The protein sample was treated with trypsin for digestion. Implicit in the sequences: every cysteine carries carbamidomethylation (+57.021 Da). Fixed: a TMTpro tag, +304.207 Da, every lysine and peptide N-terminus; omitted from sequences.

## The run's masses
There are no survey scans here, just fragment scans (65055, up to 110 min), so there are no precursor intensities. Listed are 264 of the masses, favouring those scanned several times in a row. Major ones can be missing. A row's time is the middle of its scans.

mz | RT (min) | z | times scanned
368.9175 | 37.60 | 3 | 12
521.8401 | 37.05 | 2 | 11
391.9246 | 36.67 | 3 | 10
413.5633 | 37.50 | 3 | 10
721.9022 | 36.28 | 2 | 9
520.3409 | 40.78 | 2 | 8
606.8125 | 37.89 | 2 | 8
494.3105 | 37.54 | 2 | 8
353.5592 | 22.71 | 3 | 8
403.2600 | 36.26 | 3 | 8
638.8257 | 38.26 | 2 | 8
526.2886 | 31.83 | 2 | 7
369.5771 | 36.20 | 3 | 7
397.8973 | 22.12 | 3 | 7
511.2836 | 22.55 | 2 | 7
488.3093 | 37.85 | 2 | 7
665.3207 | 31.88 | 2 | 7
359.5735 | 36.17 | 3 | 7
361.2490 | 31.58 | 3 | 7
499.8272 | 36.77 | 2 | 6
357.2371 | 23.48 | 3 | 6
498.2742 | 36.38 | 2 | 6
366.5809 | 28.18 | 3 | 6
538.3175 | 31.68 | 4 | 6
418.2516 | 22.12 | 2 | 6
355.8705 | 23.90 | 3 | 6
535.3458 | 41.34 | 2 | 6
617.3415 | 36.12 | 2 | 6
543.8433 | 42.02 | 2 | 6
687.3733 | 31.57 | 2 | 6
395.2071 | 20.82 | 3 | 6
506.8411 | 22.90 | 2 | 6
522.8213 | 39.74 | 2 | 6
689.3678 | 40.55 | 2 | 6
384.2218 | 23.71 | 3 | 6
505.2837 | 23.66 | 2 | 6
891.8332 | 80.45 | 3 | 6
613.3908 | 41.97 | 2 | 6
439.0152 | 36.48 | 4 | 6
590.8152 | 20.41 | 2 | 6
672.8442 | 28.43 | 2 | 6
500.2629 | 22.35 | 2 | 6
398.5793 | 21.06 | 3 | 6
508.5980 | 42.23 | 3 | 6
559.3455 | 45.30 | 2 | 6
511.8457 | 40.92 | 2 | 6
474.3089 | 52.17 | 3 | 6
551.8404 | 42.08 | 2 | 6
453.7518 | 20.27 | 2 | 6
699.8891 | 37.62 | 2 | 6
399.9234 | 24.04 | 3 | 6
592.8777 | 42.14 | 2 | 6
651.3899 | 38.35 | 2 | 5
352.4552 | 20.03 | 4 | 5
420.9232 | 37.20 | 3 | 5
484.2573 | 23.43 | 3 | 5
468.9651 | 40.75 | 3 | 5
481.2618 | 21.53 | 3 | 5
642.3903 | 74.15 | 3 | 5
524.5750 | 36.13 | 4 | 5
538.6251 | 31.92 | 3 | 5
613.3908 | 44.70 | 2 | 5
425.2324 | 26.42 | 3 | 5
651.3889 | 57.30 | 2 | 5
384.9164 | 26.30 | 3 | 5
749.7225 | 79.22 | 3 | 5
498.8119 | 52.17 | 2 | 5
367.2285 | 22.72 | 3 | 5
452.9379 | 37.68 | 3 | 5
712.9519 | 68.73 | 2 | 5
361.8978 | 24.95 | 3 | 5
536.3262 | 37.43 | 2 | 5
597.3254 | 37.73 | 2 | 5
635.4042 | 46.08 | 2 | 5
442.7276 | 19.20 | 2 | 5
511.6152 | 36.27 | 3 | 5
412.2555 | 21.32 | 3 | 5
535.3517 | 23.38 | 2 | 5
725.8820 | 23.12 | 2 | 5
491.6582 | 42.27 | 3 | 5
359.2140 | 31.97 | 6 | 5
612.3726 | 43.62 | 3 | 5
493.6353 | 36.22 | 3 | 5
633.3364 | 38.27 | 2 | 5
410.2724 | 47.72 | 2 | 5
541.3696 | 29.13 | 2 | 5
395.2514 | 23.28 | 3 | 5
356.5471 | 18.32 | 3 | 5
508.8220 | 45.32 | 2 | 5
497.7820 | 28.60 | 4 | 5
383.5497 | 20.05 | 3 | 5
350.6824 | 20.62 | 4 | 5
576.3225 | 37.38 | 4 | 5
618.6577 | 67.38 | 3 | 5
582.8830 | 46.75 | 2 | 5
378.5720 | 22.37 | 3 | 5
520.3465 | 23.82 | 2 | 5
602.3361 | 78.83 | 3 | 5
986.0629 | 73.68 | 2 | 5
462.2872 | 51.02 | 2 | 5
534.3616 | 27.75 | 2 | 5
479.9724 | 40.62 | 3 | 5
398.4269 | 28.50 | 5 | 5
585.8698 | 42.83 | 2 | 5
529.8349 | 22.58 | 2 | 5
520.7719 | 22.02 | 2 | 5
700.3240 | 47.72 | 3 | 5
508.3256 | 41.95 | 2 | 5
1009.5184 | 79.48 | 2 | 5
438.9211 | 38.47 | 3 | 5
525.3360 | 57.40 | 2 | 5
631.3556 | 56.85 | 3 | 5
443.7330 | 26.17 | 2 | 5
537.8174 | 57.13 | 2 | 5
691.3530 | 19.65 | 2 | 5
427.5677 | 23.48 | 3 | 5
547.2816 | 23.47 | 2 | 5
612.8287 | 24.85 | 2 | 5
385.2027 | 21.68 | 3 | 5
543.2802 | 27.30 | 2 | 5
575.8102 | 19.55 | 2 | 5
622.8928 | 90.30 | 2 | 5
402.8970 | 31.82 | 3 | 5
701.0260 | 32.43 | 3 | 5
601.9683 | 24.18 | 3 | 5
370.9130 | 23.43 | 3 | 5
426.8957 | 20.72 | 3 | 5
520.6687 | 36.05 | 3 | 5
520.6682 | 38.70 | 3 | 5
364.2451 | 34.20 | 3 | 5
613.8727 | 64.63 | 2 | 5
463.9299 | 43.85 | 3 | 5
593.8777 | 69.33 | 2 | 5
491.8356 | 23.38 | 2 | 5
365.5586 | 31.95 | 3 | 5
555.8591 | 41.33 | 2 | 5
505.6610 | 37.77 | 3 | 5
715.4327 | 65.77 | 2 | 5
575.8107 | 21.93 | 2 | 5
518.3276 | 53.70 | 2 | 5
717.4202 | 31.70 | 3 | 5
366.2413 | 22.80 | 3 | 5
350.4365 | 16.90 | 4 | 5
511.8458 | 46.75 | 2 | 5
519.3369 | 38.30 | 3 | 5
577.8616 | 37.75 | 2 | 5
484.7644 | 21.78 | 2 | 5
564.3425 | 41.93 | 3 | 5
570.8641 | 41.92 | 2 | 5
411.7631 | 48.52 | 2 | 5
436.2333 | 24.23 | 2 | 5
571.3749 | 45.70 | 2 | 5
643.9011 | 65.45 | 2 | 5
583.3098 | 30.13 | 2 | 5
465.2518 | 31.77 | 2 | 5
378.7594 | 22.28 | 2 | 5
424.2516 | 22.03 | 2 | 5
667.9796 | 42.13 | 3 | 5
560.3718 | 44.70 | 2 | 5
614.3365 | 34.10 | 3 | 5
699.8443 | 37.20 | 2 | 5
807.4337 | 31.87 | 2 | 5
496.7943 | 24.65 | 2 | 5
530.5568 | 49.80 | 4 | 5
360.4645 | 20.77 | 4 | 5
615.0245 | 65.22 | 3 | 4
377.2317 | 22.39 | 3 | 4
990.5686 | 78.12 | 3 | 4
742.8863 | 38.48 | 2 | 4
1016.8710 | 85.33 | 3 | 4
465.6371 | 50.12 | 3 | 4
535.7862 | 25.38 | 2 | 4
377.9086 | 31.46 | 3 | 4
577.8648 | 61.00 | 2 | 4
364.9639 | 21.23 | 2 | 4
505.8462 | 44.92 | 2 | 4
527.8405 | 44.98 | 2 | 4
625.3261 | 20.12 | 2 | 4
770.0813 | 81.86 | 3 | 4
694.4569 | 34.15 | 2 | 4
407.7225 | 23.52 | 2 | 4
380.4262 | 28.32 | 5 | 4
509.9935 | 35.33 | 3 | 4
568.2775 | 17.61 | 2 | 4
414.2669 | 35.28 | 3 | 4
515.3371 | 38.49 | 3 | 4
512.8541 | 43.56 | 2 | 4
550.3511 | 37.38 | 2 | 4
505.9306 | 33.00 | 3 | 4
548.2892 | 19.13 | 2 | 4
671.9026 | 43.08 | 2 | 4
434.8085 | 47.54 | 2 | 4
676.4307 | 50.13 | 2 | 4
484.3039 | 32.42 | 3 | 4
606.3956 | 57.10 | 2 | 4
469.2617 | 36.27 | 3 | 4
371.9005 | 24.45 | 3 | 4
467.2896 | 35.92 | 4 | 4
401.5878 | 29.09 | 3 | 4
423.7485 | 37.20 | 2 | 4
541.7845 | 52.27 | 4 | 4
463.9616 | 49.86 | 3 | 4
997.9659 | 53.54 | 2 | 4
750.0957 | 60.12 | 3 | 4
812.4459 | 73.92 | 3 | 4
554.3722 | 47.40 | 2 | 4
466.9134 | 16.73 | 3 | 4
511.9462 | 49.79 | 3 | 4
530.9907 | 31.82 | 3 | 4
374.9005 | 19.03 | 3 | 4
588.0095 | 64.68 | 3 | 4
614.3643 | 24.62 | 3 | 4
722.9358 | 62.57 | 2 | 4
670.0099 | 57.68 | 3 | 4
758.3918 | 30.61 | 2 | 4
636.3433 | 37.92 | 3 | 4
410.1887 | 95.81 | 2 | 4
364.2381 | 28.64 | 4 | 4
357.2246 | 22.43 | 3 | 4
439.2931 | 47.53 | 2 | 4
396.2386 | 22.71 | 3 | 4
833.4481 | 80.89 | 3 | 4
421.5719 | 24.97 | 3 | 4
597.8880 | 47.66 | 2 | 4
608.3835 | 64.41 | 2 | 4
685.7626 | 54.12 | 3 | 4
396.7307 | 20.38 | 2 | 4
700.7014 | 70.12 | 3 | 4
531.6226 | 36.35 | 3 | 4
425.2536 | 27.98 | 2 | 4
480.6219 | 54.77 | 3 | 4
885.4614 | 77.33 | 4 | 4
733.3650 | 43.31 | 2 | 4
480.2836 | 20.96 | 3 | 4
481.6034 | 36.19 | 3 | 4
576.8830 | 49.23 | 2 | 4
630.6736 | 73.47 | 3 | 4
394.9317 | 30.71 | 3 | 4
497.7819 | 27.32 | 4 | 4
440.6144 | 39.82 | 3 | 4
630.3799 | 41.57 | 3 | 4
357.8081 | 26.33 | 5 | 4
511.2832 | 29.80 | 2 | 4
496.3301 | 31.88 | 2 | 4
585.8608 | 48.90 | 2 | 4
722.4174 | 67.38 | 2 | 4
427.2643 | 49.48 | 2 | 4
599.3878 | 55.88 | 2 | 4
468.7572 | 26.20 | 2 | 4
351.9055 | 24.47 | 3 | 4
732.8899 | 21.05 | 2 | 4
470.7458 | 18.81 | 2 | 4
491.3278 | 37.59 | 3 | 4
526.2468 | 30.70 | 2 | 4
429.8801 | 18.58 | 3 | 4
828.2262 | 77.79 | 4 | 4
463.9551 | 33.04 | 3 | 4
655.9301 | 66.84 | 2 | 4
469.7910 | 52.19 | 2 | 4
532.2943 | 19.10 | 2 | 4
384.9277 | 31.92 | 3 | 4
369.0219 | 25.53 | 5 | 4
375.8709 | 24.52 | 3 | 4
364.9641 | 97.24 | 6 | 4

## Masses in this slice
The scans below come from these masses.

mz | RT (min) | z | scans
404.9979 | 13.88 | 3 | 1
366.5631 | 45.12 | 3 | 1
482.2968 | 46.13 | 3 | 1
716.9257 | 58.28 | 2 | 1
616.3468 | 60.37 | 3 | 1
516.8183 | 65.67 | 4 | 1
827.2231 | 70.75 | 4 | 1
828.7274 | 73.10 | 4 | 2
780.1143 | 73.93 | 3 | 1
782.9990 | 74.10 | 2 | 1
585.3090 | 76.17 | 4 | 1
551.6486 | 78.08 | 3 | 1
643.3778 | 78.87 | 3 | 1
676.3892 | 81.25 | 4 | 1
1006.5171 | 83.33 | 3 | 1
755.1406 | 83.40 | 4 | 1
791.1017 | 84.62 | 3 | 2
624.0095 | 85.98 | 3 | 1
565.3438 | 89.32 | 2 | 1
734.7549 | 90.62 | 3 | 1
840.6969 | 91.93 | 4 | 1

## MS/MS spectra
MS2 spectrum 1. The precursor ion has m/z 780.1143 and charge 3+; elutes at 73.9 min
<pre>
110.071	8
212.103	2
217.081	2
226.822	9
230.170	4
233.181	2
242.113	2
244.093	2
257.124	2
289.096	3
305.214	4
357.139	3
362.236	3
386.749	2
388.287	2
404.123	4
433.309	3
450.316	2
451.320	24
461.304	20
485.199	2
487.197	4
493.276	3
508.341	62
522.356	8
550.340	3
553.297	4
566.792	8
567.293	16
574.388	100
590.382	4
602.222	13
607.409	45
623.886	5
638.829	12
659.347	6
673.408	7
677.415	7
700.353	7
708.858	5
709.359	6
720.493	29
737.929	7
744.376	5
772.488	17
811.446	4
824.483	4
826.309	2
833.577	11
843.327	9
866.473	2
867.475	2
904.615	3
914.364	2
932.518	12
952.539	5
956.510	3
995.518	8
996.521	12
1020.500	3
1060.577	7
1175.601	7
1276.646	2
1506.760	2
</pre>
Peptide matches:
1) GVLPTCQDTGTAIIVGK [99%]
Labelled peaks:
217.081,DT internal
244.093,QD internal
289.096,CQ internal
305.214,intact tag
362.236,b1
404.123,CQD internal
433.309,a2
451.320,y1
461.304,b2
487.197,PTCQ internal
508.341,y2
574.388,b3
590.382,y3-17
602.222,PTCQD internal
607.409,y3
720.493,y4
772.488,b5
833.577,y5
904.615,y6
932.518,b6
1060.577,b7
1175.601,b8
1276.646,b9
Probably mixed in: TIASFQQQLSDM(+15.99)GYK [z=3] - b4 677.415, b5 824.483, b6 952.539, y6 1020.500

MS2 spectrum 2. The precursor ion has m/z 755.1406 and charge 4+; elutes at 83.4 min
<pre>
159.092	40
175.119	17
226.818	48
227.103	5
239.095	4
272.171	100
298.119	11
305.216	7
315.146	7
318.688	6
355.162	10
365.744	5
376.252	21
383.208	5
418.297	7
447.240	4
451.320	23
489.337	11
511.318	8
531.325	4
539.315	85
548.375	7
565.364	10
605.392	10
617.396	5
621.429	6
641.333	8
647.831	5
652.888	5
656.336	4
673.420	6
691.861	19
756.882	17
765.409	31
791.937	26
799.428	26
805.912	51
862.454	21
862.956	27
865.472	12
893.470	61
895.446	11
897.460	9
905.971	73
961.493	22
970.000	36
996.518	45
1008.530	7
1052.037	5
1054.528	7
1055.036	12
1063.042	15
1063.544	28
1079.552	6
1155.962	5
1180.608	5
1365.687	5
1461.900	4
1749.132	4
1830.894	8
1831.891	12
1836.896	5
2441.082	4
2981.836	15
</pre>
Peptide matches:
1) AYPEQWQSIVEANNQRPPMWLR [99%]
Labelled peaks:
159.092,immonium W
175.119,y1
227.103,PE internal
305.216,intact tag
315.146,QW internal
355.162,PEQ internal
376.252,b1
511.318,a2
539.315,b2
647.831,y10-17^2
656.336,y10^2
691.861,y11^2
765.409,b4
799.428,y6
805.912,y13^2
862.454,y14^2
862.956,y14^2+i
865.472,a5
893.470,b5
897.460,y15-17^2
905.971,y15^2
961.493,y16-17^2
970.000,y16^2
1054.528,y17-17^2
1055.036,y17-17^2+i
1063.042,y17^2
1063.544,y17^2+i
1079.552,b6
1180.608,y9-17
1365.687,b20^2

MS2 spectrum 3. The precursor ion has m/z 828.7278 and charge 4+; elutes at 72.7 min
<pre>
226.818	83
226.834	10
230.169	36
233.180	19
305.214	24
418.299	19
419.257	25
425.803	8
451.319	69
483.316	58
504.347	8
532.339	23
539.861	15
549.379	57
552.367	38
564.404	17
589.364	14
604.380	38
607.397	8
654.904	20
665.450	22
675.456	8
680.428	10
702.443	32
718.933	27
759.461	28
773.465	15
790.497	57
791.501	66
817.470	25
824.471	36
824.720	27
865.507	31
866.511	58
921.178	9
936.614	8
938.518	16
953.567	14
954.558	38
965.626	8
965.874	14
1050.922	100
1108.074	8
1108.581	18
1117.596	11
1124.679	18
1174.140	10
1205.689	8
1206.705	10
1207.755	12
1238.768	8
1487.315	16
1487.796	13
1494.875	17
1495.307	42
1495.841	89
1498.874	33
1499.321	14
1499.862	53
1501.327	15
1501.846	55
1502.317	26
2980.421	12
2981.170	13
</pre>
Peptide matches:
1) LKDLETQS(+27.99)QDGTFDKLTK [65%]
2) LKDLETQSQDGT(+27.99)FDKLTK [20%]
3) something unlisted [15%]
Labelled peaks for the leading candidate:
305.214,intact tag
418.299,b1
425.803,b2^2
451.319,y1
483.316,b3^2
539.861,b4^2
549.379,y4^2
552.367,y2
604.380,b5^2
654.904,b6^2
665.450,y3
680.428,y6^2
718.933,b7^2
759.461,y8^2
824.471,prec-17^4
824.720,prec-17^4+i
938.518,y11^2
965.626,b3
1108.074,b14^2
1108.581,y14-18^2
1117.596,y14^2
1174.140,y15^2
1207.755,b5

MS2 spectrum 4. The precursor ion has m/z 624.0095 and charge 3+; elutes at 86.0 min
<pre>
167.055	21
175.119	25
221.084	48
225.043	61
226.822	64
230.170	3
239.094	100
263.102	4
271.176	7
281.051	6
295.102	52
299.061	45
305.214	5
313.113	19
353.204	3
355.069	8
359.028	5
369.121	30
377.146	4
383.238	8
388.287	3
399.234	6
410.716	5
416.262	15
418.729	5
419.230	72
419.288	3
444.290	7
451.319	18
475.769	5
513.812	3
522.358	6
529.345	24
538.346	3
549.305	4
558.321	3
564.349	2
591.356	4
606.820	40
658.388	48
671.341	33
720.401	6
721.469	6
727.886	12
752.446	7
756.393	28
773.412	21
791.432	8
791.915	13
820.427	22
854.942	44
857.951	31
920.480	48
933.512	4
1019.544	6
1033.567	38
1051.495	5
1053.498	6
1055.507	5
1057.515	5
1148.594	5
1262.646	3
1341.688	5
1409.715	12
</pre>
Peptide matches:
1) RFNDIFDELGALR [99%]
Labelled peaks:
175.119,y1
263.102,FD internal
271.176,y2-17
305.214,intact tag
353.204,b3-17^2
377.146,FND internal
399.234,y4-17
410.716,b4-17^2
416.262,y4
419.230,b4^2
475.769,b5^2
529.345,y5
549.305,b6^2
591.356,b2-17
606.820,b7^2
658.388,y6
671.341,b8^2
727.886,b9^2
756.393,b10^2
773.412,y7
791.915,b11^2
820.427,b4-17
920.480,y8
933.512,b5-17
1033.567,y9
1148.594,y10
1262.646,y11
1341.688,b8
1409.715,y12

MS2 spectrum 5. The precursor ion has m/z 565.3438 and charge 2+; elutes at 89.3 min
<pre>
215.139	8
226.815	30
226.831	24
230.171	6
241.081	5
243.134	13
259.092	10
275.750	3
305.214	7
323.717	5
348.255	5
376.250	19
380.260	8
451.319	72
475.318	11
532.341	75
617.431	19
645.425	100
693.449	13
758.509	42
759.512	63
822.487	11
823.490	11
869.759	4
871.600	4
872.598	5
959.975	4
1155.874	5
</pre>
Peptide matches: not identified

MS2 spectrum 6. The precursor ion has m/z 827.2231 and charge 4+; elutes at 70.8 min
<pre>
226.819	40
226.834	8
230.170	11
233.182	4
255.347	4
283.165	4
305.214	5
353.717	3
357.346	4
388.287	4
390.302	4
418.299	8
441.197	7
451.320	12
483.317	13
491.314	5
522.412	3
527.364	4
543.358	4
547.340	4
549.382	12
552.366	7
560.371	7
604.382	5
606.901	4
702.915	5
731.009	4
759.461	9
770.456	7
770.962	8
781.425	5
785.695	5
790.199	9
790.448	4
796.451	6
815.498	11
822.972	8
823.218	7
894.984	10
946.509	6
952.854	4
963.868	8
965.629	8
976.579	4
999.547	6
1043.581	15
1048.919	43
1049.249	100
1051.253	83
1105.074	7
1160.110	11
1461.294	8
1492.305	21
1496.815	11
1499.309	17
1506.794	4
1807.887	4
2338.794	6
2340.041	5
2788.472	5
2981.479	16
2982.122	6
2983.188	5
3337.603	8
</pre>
Peptide matches:
1) LKDLETQSQDGTFDKLTK with a sodium ion in place of a proton (+21.982 Da) (unlocalised) [90%]
Labelled peaks:
305.214,intact tag
390.302,a1
418.299,b1
451.320,y1
483.317,b3^2
549.382,y4^2
552.366,y2
604.382,b5^2
606.901,y5^2
759.461,y8^2
822.972,prec-17^4
823.218,prec-17^4+i
894.984,b10^2
965.629,b3
999.547,y12^2
1105.074,b14^2

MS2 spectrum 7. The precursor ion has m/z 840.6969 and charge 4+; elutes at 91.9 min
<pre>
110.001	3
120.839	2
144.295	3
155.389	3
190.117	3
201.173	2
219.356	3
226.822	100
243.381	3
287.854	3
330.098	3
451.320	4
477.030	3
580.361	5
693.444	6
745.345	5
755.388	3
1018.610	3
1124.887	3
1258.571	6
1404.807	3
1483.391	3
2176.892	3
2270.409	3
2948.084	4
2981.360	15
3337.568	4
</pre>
Peptide matches:
1) YDATGGM(+15.99)GGQPFILNIISADPVELEK [90%]
Labelled peaks:
451.320,y1
580.361,y2
693.444,y3
755.388,b4
1018.610,y6
1258.571,b10

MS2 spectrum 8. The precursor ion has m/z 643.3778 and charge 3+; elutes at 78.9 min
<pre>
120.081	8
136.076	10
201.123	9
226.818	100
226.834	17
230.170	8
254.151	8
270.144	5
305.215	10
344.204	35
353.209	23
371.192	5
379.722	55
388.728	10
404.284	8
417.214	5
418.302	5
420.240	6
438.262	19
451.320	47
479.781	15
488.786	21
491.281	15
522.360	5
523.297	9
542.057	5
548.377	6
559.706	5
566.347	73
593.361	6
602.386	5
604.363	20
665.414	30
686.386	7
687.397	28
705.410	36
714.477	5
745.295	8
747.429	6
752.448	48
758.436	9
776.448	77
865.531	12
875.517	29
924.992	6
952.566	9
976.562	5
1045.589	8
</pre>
Peptide matches:
1) DALTAVTSLSVDK [99%]
Labelled peaks:
201.123,VT internal
305.215,intact tag
420.240,b1
451.320,y1
491.281,b2
566.347,y2
604.363,b3
665.414,y3
687.397,b4-18
705.410,b4
752.448,y4
758.436,b5-18
776.448,b5
865.531,y5
875.517,b6
952.566,y6
976.562,b7
1045.589,b8-18

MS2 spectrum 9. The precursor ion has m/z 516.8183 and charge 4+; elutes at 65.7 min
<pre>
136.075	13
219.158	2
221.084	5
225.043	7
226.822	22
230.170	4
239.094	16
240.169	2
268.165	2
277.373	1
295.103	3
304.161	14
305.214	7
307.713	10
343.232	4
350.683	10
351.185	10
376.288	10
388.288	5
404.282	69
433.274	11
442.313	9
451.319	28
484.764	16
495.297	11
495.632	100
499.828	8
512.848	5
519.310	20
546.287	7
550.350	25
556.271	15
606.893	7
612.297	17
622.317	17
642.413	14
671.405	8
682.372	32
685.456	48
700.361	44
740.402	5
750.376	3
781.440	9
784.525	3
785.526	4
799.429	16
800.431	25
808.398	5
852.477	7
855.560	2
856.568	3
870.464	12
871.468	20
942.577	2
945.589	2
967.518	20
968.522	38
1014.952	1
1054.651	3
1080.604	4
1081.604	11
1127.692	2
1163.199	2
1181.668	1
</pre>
Peptide matches:
1) DVYVAITDKK [98%]
Labelled peaks:
136.075,immonium Y
305.214,intact tag
442.313,y2^2
451.319,y1
499.828,y3^2
519.310,b2
550.350,y4^2
606.893,y5^2
642.413,y6^2
682.372,b3
781.440,b4
852.477,b5

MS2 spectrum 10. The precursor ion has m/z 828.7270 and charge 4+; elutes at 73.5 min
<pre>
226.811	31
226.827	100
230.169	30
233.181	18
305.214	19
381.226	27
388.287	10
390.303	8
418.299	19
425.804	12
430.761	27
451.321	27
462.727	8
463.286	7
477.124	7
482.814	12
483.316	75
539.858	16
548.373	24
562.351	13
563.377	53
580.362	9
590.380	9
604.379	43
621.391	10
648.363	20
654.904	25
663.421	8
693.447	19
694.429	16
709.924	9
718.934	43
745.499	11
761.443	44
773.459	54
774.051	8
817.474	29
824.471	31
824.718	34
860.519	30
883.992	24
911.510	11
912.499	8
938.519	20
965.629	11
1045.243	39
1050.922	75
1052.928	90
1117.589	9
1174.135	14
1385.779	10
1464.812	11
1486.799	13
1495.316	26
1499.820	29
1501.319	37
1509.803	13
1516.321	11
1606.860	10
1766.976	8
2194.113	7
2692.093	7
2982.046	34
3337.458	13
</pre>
Relative to scan 6, this peptide measures about 6.02 Da heavier. The peaks in common include scan 6's b1, b3, b3^2, b5^2 and y1.
Peptide matches:
1) LKDLETQSQDGTFDKLT(+27.99)K [90%]
Labelled peaks:
305.214,intact tag
390.303,a1
418.299,b1
425.804,b2^2
451.321,y1
463.286,y6^3
483.316,b3^2
539.858,b4^2
562.351,y2-18
563.377,y4^2
580.362,y2
604.379,b5^2
654.904,b6^2
693.447,y3
694.429,y6^2
709.924,b7-18^2
718.934,b7^2
773.459,y8^2
817.474,b9-18^2
824.471,prec-17^4
824.718,prec-17^4+i
883.992,b10^2
911.510,b16^3
912.499,b11^2
938.519,y11^2
965.629,b3
1117.589,y14^2
1174.135,y15^2
1766.976,b10

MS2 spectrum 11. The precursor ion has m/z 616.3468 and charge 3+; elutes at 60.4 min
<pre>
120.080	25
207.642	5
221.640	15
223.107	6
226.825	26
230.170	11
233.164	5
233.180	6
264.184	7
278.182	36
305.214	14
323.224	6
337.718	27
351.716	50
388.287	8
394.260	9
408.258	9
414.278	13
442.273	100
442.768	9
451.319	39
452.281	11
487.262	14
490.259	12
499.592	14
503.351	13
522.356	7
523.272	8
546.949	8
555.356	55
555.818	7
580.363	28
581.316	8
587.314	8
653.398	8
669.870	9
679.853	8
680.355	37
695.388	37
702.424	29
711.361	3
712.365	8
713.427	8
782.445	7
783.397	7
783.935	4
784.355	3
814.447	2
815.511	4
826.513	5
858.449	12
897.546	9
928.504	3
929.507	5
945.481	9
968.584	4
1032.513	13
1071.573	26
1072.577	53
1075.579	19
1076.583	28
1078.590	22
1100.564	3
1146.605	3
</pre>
Peptide matches:
1) HIFISSYDEK [99%]
Labelled peaks:
120.080,immonium F
221.640,b1^2
278.182,b2^2
305.214,intact tag
351.716,b3^2
408.258,b4^2
414.278,a1
442.273,b1
442.768,b5-18^2
451.319,y1
555.356,b2
580.363,y2
695.388,y3
702.424,b3
815.511,b4
858.449,y4
945.481,y5
1032.513,y6

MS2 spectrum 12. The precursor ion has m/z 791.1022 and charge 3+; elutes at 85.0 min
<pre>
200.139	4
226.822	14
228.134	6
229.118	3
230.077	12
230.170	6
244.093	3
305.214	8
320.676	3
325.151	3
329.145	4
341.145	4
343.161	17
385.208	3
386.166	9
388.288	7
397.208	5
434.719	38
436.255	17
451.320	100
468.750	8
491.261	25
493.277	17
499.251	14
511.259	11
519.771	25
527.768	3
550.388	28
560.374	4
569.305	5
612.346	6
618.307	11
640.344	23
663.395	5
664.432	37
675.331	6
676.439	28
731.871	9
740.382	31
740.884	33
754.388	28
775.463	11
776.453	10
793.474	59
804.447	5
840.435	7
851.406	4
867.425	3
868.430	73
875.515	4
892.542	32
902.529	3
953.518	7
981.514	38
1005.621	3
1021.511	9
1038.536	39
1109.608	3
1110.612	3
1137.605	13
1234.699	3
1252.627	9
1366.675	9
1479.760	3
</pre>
Peptide matches:
1) MGFNNLGVDNLVENVK [99%]
Labelled peaks:
200.139,NL-28 internal
228.134,NL internal
229.118,VE internal
230.077,DN internal
244.093,EN internal
305.214,intact tag
329.145,VDN internal
343.161,DNL internal
385.208,LGVD internal
386.166,GVDN internal
436.255,b1
451.320,y1
493.277,b2
550.388,y2
612.346,a3
640.344,b3
664.432,y3
754.388,b4
775.463,y4-18
776.453,y4-17
793.474,y4
840.435,a5
851.406,b5-17
868.430,b5
875.515,y5-17
892.542,y5
953.518,a6
981.514,b6
1005.621,y6
1021.511,b7-17
1038.536,b7
1109.608,a8
1110.612,a8+i
1137.605,b8
1234.699,y8
1252.627,b9
1366.675,b10
1479.760,b11

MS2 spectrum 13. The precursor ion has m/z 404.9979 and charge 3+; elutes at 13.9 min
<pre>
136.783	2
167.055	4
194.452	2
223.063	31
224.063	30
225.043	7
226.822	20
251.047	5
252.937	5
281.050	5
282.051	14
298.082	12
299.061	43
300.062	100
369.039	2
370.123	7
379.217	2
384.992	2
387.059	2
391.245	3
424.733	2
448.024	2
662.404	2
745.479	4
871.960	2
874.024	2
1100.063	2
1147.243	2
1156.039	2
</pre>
Peptide matches: none found

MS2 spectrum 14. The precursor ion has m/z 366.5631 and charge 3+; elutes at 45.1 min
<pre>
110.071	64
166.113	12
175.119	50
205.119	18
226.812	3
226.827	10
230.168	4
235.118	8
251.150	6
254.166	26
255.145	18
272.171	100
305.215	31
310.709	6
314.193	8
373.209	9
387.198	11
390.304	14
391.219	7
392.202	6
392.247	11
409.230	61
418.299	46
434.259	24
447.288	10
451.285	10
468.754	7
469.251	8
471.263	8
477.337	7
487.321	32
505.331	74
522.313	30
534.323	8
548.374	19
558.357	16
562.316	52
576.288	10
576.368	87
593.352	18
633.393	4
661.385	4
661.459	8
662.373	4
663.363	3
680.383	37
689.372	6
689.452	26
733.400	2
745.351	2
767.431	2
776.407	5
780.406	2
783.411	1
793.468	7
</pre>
Peptide matches:
1) LSALHPR [99%]
Labelled peaks:
110.071,immonium H
175.119,y1
205.119,y3^2
235.118,HP internal
251.150,LH internal
255.145,y2-17
272.171,y2
305.215,intact tag
390.304,a1
391.219,y3-18
392.202,y3-17
409.230,y3
418.299,b1
477.337,a2
487.321,b2-18
505.331,b2
522.313,y4
548.374,a3
558.357,b3-18
576.368,b3
593.352,y5
661.459,a4
662.373,y6-18
663.363,y6-17
680.383,y6
689.452,b4

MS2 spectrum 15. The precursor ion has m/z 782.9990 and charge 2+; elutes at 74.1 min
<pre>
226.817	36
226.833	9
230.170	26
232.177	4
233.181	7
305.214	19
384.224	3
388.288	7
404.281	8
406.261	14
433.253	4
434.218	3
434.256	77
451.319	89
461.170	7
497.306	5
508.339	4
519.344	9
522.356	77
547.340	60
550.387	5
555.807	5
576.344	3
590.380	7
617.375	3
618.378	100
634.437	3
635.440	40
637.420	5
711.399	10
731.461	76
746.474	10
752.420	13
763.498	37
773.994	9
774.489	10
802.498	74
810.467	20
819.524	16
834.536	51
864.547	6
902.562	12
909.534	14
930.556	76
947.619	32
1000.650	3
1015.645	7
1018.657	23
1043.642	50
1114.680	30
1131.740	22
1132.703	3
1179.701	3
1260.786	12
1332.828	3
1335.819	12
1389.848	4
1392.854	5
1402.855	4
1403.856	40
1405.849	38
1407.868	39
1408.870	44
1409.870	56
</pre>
Peptide matches:
1) ELALAQIAK [99%]
Labelled peaks:
305.214,intact tag
384.224,ALAQ internal
406.261,a1
434.256,b1
451.319,y1
519.344,a2
522.356,y2
547.340,b2
590.380,a3
618.378,b3
635.440,y3
731.461,b4
746.474,y4-17
763.498,y4
773.994,prec-18^2
774.489,prec-17^2
802.498,b5
834.536,y5
902.562,a6
930.556,b6
947.619,y6
1015.645,a7
1018.657,y7
1043.642,b7
1114.680,b8
1131.740,y8
Probably mixed in: VYSGVVNSGDTVLNSVK [z=3] - y2 550.387, y3 637.420, b4 711.399, b5 810.467, y5 864.547, b6 909.534

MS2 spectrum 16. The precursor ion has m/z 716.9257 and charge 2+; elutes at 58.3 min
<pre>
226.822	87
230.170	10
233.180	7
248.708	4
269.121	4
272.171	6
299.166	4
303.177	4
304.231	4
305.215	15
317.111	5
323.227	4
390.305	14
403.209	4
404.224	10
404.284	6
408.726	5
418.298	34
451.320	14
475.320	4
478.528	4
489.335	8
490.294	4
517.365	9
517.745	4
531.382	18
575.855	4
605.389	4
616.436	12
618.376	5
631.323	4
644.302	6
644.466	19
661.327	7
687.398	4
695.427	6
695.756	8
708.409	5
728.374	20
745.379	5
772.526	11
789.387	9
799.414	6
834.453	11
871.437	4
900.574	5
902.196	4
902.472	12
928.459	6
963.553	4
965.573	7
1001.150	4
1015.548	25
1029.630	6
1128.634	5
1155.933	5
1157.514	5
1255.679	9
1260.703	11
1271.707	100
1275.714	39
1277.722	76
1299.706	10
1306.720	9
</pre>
Peptide matches:
1) ILLQQETQR [99%]
Labelled peaks:
303.177,y2
305.215,intact tag
390.305,a1
404.224,y3
418.298,b1
531.382,b2
644.302,y5-17
644.466,b3
661.327,y5
708.409,prec-17^2
772.526,b4
789.387,y6
900.574,b5
902.472,y7
1015.548,y8
1029.630,b6

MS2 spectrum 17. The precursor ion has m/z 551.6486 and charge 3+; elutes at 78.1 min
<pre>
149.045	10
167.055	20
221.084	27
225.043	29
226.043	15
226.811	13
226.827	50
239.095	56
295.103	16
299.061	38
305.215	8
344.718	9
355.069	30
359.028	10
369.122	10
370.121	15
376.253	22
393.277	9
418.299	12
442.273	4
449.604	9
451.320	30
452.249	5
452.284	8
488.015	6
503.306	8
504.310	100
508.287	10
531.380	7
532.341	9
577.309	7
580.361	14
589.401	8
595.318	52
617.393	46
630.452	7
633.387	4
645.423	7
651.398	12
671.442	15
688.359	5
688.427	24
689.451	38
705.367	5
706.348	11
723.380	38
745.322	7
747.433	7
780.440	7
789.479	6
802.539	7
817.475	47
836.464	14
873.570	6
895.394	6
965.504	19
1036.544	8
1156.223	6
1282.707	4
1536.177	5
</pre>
Peptide matches:
1) AQIAELQSFVSR [99%]
Labelled peaks:
305.215,intact tag
376.253,b1
504.310,b2
508.287,y4
577.309,y5-18
589.401,a3
595.318,y5
617.393,b3
688.427,b4
705.367,y6-18
706.348,y6-17
723.380,y6
789.479,a5
817.475,b5
836.464,y7
965.504,y8
1036.544,y9
Probably mixed in: ILGTIAEAEK [z=3] - y1 451.320, b2 531.380, y2 580.361, y3 651.398, b4 689.451, y4 780.440, b5 802.539, b6 873.570

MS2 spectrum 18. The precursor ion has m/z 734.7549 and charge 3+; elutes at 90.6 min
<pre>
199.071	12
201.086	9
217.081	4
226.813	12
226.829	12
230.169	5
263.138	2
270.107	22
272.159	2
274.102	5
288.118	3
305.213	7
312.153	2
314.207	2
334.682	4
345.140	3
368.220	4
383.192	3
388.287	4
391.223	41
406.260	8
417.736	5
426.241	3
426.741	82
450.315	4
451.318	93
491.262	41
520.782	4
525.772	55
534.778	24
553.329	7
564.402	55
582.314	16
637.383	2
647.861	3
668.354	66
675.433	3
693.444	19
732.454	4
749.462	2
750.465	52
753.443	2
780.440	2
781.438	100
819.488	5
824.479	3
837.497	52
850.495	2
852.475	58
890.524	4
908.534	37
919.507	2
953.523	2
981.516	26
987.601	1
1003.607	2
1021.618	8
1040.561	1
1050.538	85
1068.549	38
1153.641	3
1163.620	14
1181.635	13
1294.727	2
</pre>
Peptide matches:
1) TFDLAESLLASGELK [99%]
Labelled peaks:
199.071,ES-18 internal
201.086,AE internal
217.081,ES internal
270.107,AES-18 internal
272.159,LAS internal
274.102,SGE internal
288.118,AES internal
305.213,intact tag
314.207,SLL internal
345.140,ASGE internal
406.260,b1
451.318,y1
553.329,b2
564.402,y2
668.354,b3
675.433,y3-18
693.444,y3
732.454,y4-18
750.465,y4
753.443,a4
781.438,b4
819.488,y5-18
824.479,a5
837.497,y5
852.475,b5
890.524,y6-18
908.534,y6
953.523,a6
981.516,b6
1003.607,y7-18
1021.618,y7
1040.561,a7
1050.538,b7-18
1068.549,b7
1153.641,a8
1163.620,b8-18
1181.635,b8
1294.727,b9

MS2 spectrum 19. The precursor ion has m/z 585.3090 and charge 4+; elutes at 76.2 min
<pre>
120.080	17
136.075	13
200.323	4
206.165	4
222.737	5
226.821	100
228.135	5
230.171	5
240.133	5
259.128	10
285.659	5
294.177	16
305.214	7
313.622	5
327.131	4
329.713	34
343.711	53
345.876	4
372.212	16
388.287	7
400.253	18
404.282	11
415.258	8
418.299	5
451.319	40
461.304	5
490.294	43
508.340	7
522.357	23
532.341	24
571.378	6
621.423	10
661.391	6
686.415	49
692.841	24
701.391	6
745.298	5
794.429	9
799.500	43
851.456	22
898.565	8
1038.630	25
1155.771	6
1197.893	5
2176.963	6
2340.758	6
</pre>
Peptide matches:
1) VQFGDYQANGMMAVAK [90%]
Labelled peaks:
120.080,immonium F
136.075,immonium Y
305.214,intact tag
404.282,b1
451.319,y1
522.357,y2
532.341,b2
621.423,y3
851.456,b5

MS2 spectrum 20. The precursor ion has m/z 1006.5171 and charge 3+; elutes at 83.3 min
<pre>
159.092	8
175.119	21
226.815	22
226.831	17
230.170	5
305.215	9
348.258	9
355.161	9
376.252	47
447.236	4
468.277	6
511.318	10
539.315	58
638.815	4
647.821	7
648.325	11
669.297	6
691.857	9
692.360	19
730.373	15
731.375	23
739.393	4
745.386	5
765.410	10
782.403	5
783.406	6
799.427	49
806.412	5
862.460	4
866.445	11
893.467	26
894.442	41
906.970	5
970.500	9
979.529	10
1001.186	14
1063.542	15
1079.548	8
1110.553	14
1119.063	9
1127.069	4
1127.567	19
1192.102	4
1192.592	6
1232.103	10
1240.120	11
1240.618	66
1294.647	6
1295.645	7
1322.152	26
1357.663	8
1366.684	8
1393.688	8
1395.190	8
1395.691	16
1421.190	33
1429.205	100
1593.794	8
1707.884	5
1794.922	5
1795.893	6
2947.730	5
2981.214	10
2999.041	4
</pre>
Same neutral mass as scan 2, in a different charge state and at about the same time. Shared peaks include that scan's b2, b4, b5, b6, y1, y6, y11^2 and y14^2.
Peptide matches:
1) AYPEQWQSIVEANNQRPPMWLR [90%]
Labelled peaks:
159.092,immonium W
175.119,y1
305.215,intact tag
348.258,a1
355.161,PEQ internal
376.252,b1
511.318,a2
539.315,b2
647.821,y10-17^2
648.325,y10-17^2+i
669.297,PEQWQ internal
691.857,y11^2
765.410,b4
782.403,y6-17
799.427,y6
862.460,y14^2
893.467,b5
1079.548,b6
1127.069,y18^2
1240.120,y20^2
1294.647,b8
1295.645,b8+i
1593.794,y13-17

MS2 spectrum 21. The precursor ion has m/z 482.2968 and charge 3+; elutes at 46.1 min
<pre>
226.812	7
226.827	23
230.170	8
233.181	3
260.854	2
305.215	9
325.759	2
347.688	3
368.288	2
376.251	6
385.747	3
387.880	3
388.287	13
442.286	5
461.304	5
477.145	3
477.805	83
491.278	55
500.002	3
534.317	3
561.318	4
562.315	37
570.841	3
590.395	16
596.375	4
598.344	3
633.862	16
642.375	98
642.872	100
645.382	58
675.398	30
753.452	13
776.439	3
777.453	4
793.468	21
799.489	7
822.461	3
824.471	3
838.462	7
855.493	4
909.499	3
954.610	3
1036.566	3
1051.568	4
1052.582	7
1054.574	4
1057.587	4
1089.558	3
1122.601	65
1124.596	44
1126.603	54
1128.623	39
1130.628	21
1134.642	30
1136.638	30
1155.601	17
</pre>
Peptide matches:
1) ADALYKR [98%]
Labelled peaks:
305.215,intact tag
376.251,b1
385.747,y3^2
442.286,y4^2
477.805,y5^2
491.278,b2
534.317,a3
562.315,b3
590.395,y2-17
675.398,b4
753.452,y3-17
838.462,b5
954.610,y5

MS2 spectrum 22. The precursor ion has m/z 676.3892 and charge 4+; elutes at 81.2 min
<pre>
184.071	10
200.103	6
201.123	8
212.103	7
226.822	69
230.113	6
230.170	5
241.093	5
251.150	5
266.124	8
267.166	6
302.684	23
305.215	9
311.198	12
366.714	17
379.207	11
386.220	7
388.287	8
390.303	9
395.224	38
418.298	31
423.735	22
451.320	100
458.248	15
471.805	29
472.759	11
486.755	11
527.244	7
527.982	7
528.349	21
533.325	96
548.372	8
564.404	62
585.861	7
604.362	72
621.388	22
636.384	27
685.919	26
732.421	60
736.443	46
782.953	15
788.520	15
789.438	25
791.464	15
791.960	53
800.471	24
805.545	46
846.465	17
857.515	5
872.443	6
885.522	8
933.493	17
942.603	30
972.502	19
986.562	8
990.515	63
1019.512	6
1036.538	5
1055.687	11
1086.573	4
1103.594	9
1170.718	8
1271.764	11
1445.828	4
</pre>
Peptide matches:
1) IDAQGGSGIQTVTDLHQLLK [99%]
Labelled peaks:
200.103,AQ internal
201.123,TV internal
212.103,QT-18 internal
230.113,QT internal
251.150,LH internal
266.124,HQ internal
305.215,intact tag
379.207,LHQ internal
390.303,a1
418.298,b1
451.320,y1
471.805,y5^2
528.349,y6^2
533.325,b2
564.404,y2
585.861,y7^2
604.362,b3
636.384,y8^2
685.919,y9^2
732.421,b4
736.443,y10^2
788.520,y4-17
789.438,b5
791.464,y11-18^2
791.960,y11-17^2
800.471,y11^2
805.545,y4
846.465,b6
885.522,y13^2
933.493,b7
942.603,y5
972.502,b8-18
990.515,b8
1055.687,y6
1086.573,b9-17
1103.594,b9
1170.718,y7
1271.764,y8

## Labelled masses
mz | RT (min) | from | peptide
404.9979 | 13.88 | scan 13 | unknown
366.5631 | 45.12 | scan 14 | LSALHPR
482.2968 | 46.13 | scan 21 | ADALYKR
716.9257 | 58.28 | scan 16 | ILLQQETQR
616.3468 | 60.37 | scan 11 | HIFISSYDEK
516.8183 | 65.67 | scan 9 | DVYVAITDKK
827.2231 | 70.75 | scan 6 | LKDLETQSQDGTFDKLTK with a sodium ion in place of a proton (+21.982 Da) (unlocalised)
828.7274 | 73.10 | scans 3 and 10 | LKDLETQSQDGTFDKLT(+27.99)K
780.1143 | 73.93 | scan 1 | GVLPTCQDTGTAIIVGK
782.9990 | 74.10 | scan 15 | ELALAQIAK
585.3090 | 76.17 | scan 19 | VQFGDYQANGMMAVAK
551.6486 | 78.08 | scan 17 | AQIAELQSFVSR
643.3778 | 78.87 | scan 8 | DALTAVTSLSVDK
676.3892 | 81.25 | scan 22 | IDAQGGSGIQTVTDLHQLLK
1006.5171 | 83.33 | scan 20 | AYPEQWQSIVEANNQRPPMWLR
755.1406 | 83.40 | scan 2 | AYPEQWQSIVEANNQRPPMWLR
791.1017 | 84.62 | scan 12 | MGFNNLGVDNLVENVK
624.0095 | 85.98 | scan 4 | RFNDIFDELGALR
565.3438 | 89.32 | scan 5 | unknown
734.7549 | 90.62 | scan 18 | TFDLAESLLASGELK
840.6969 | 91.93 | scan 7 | YDATGGM(+15.99)GGQPFILNIISADPVELEK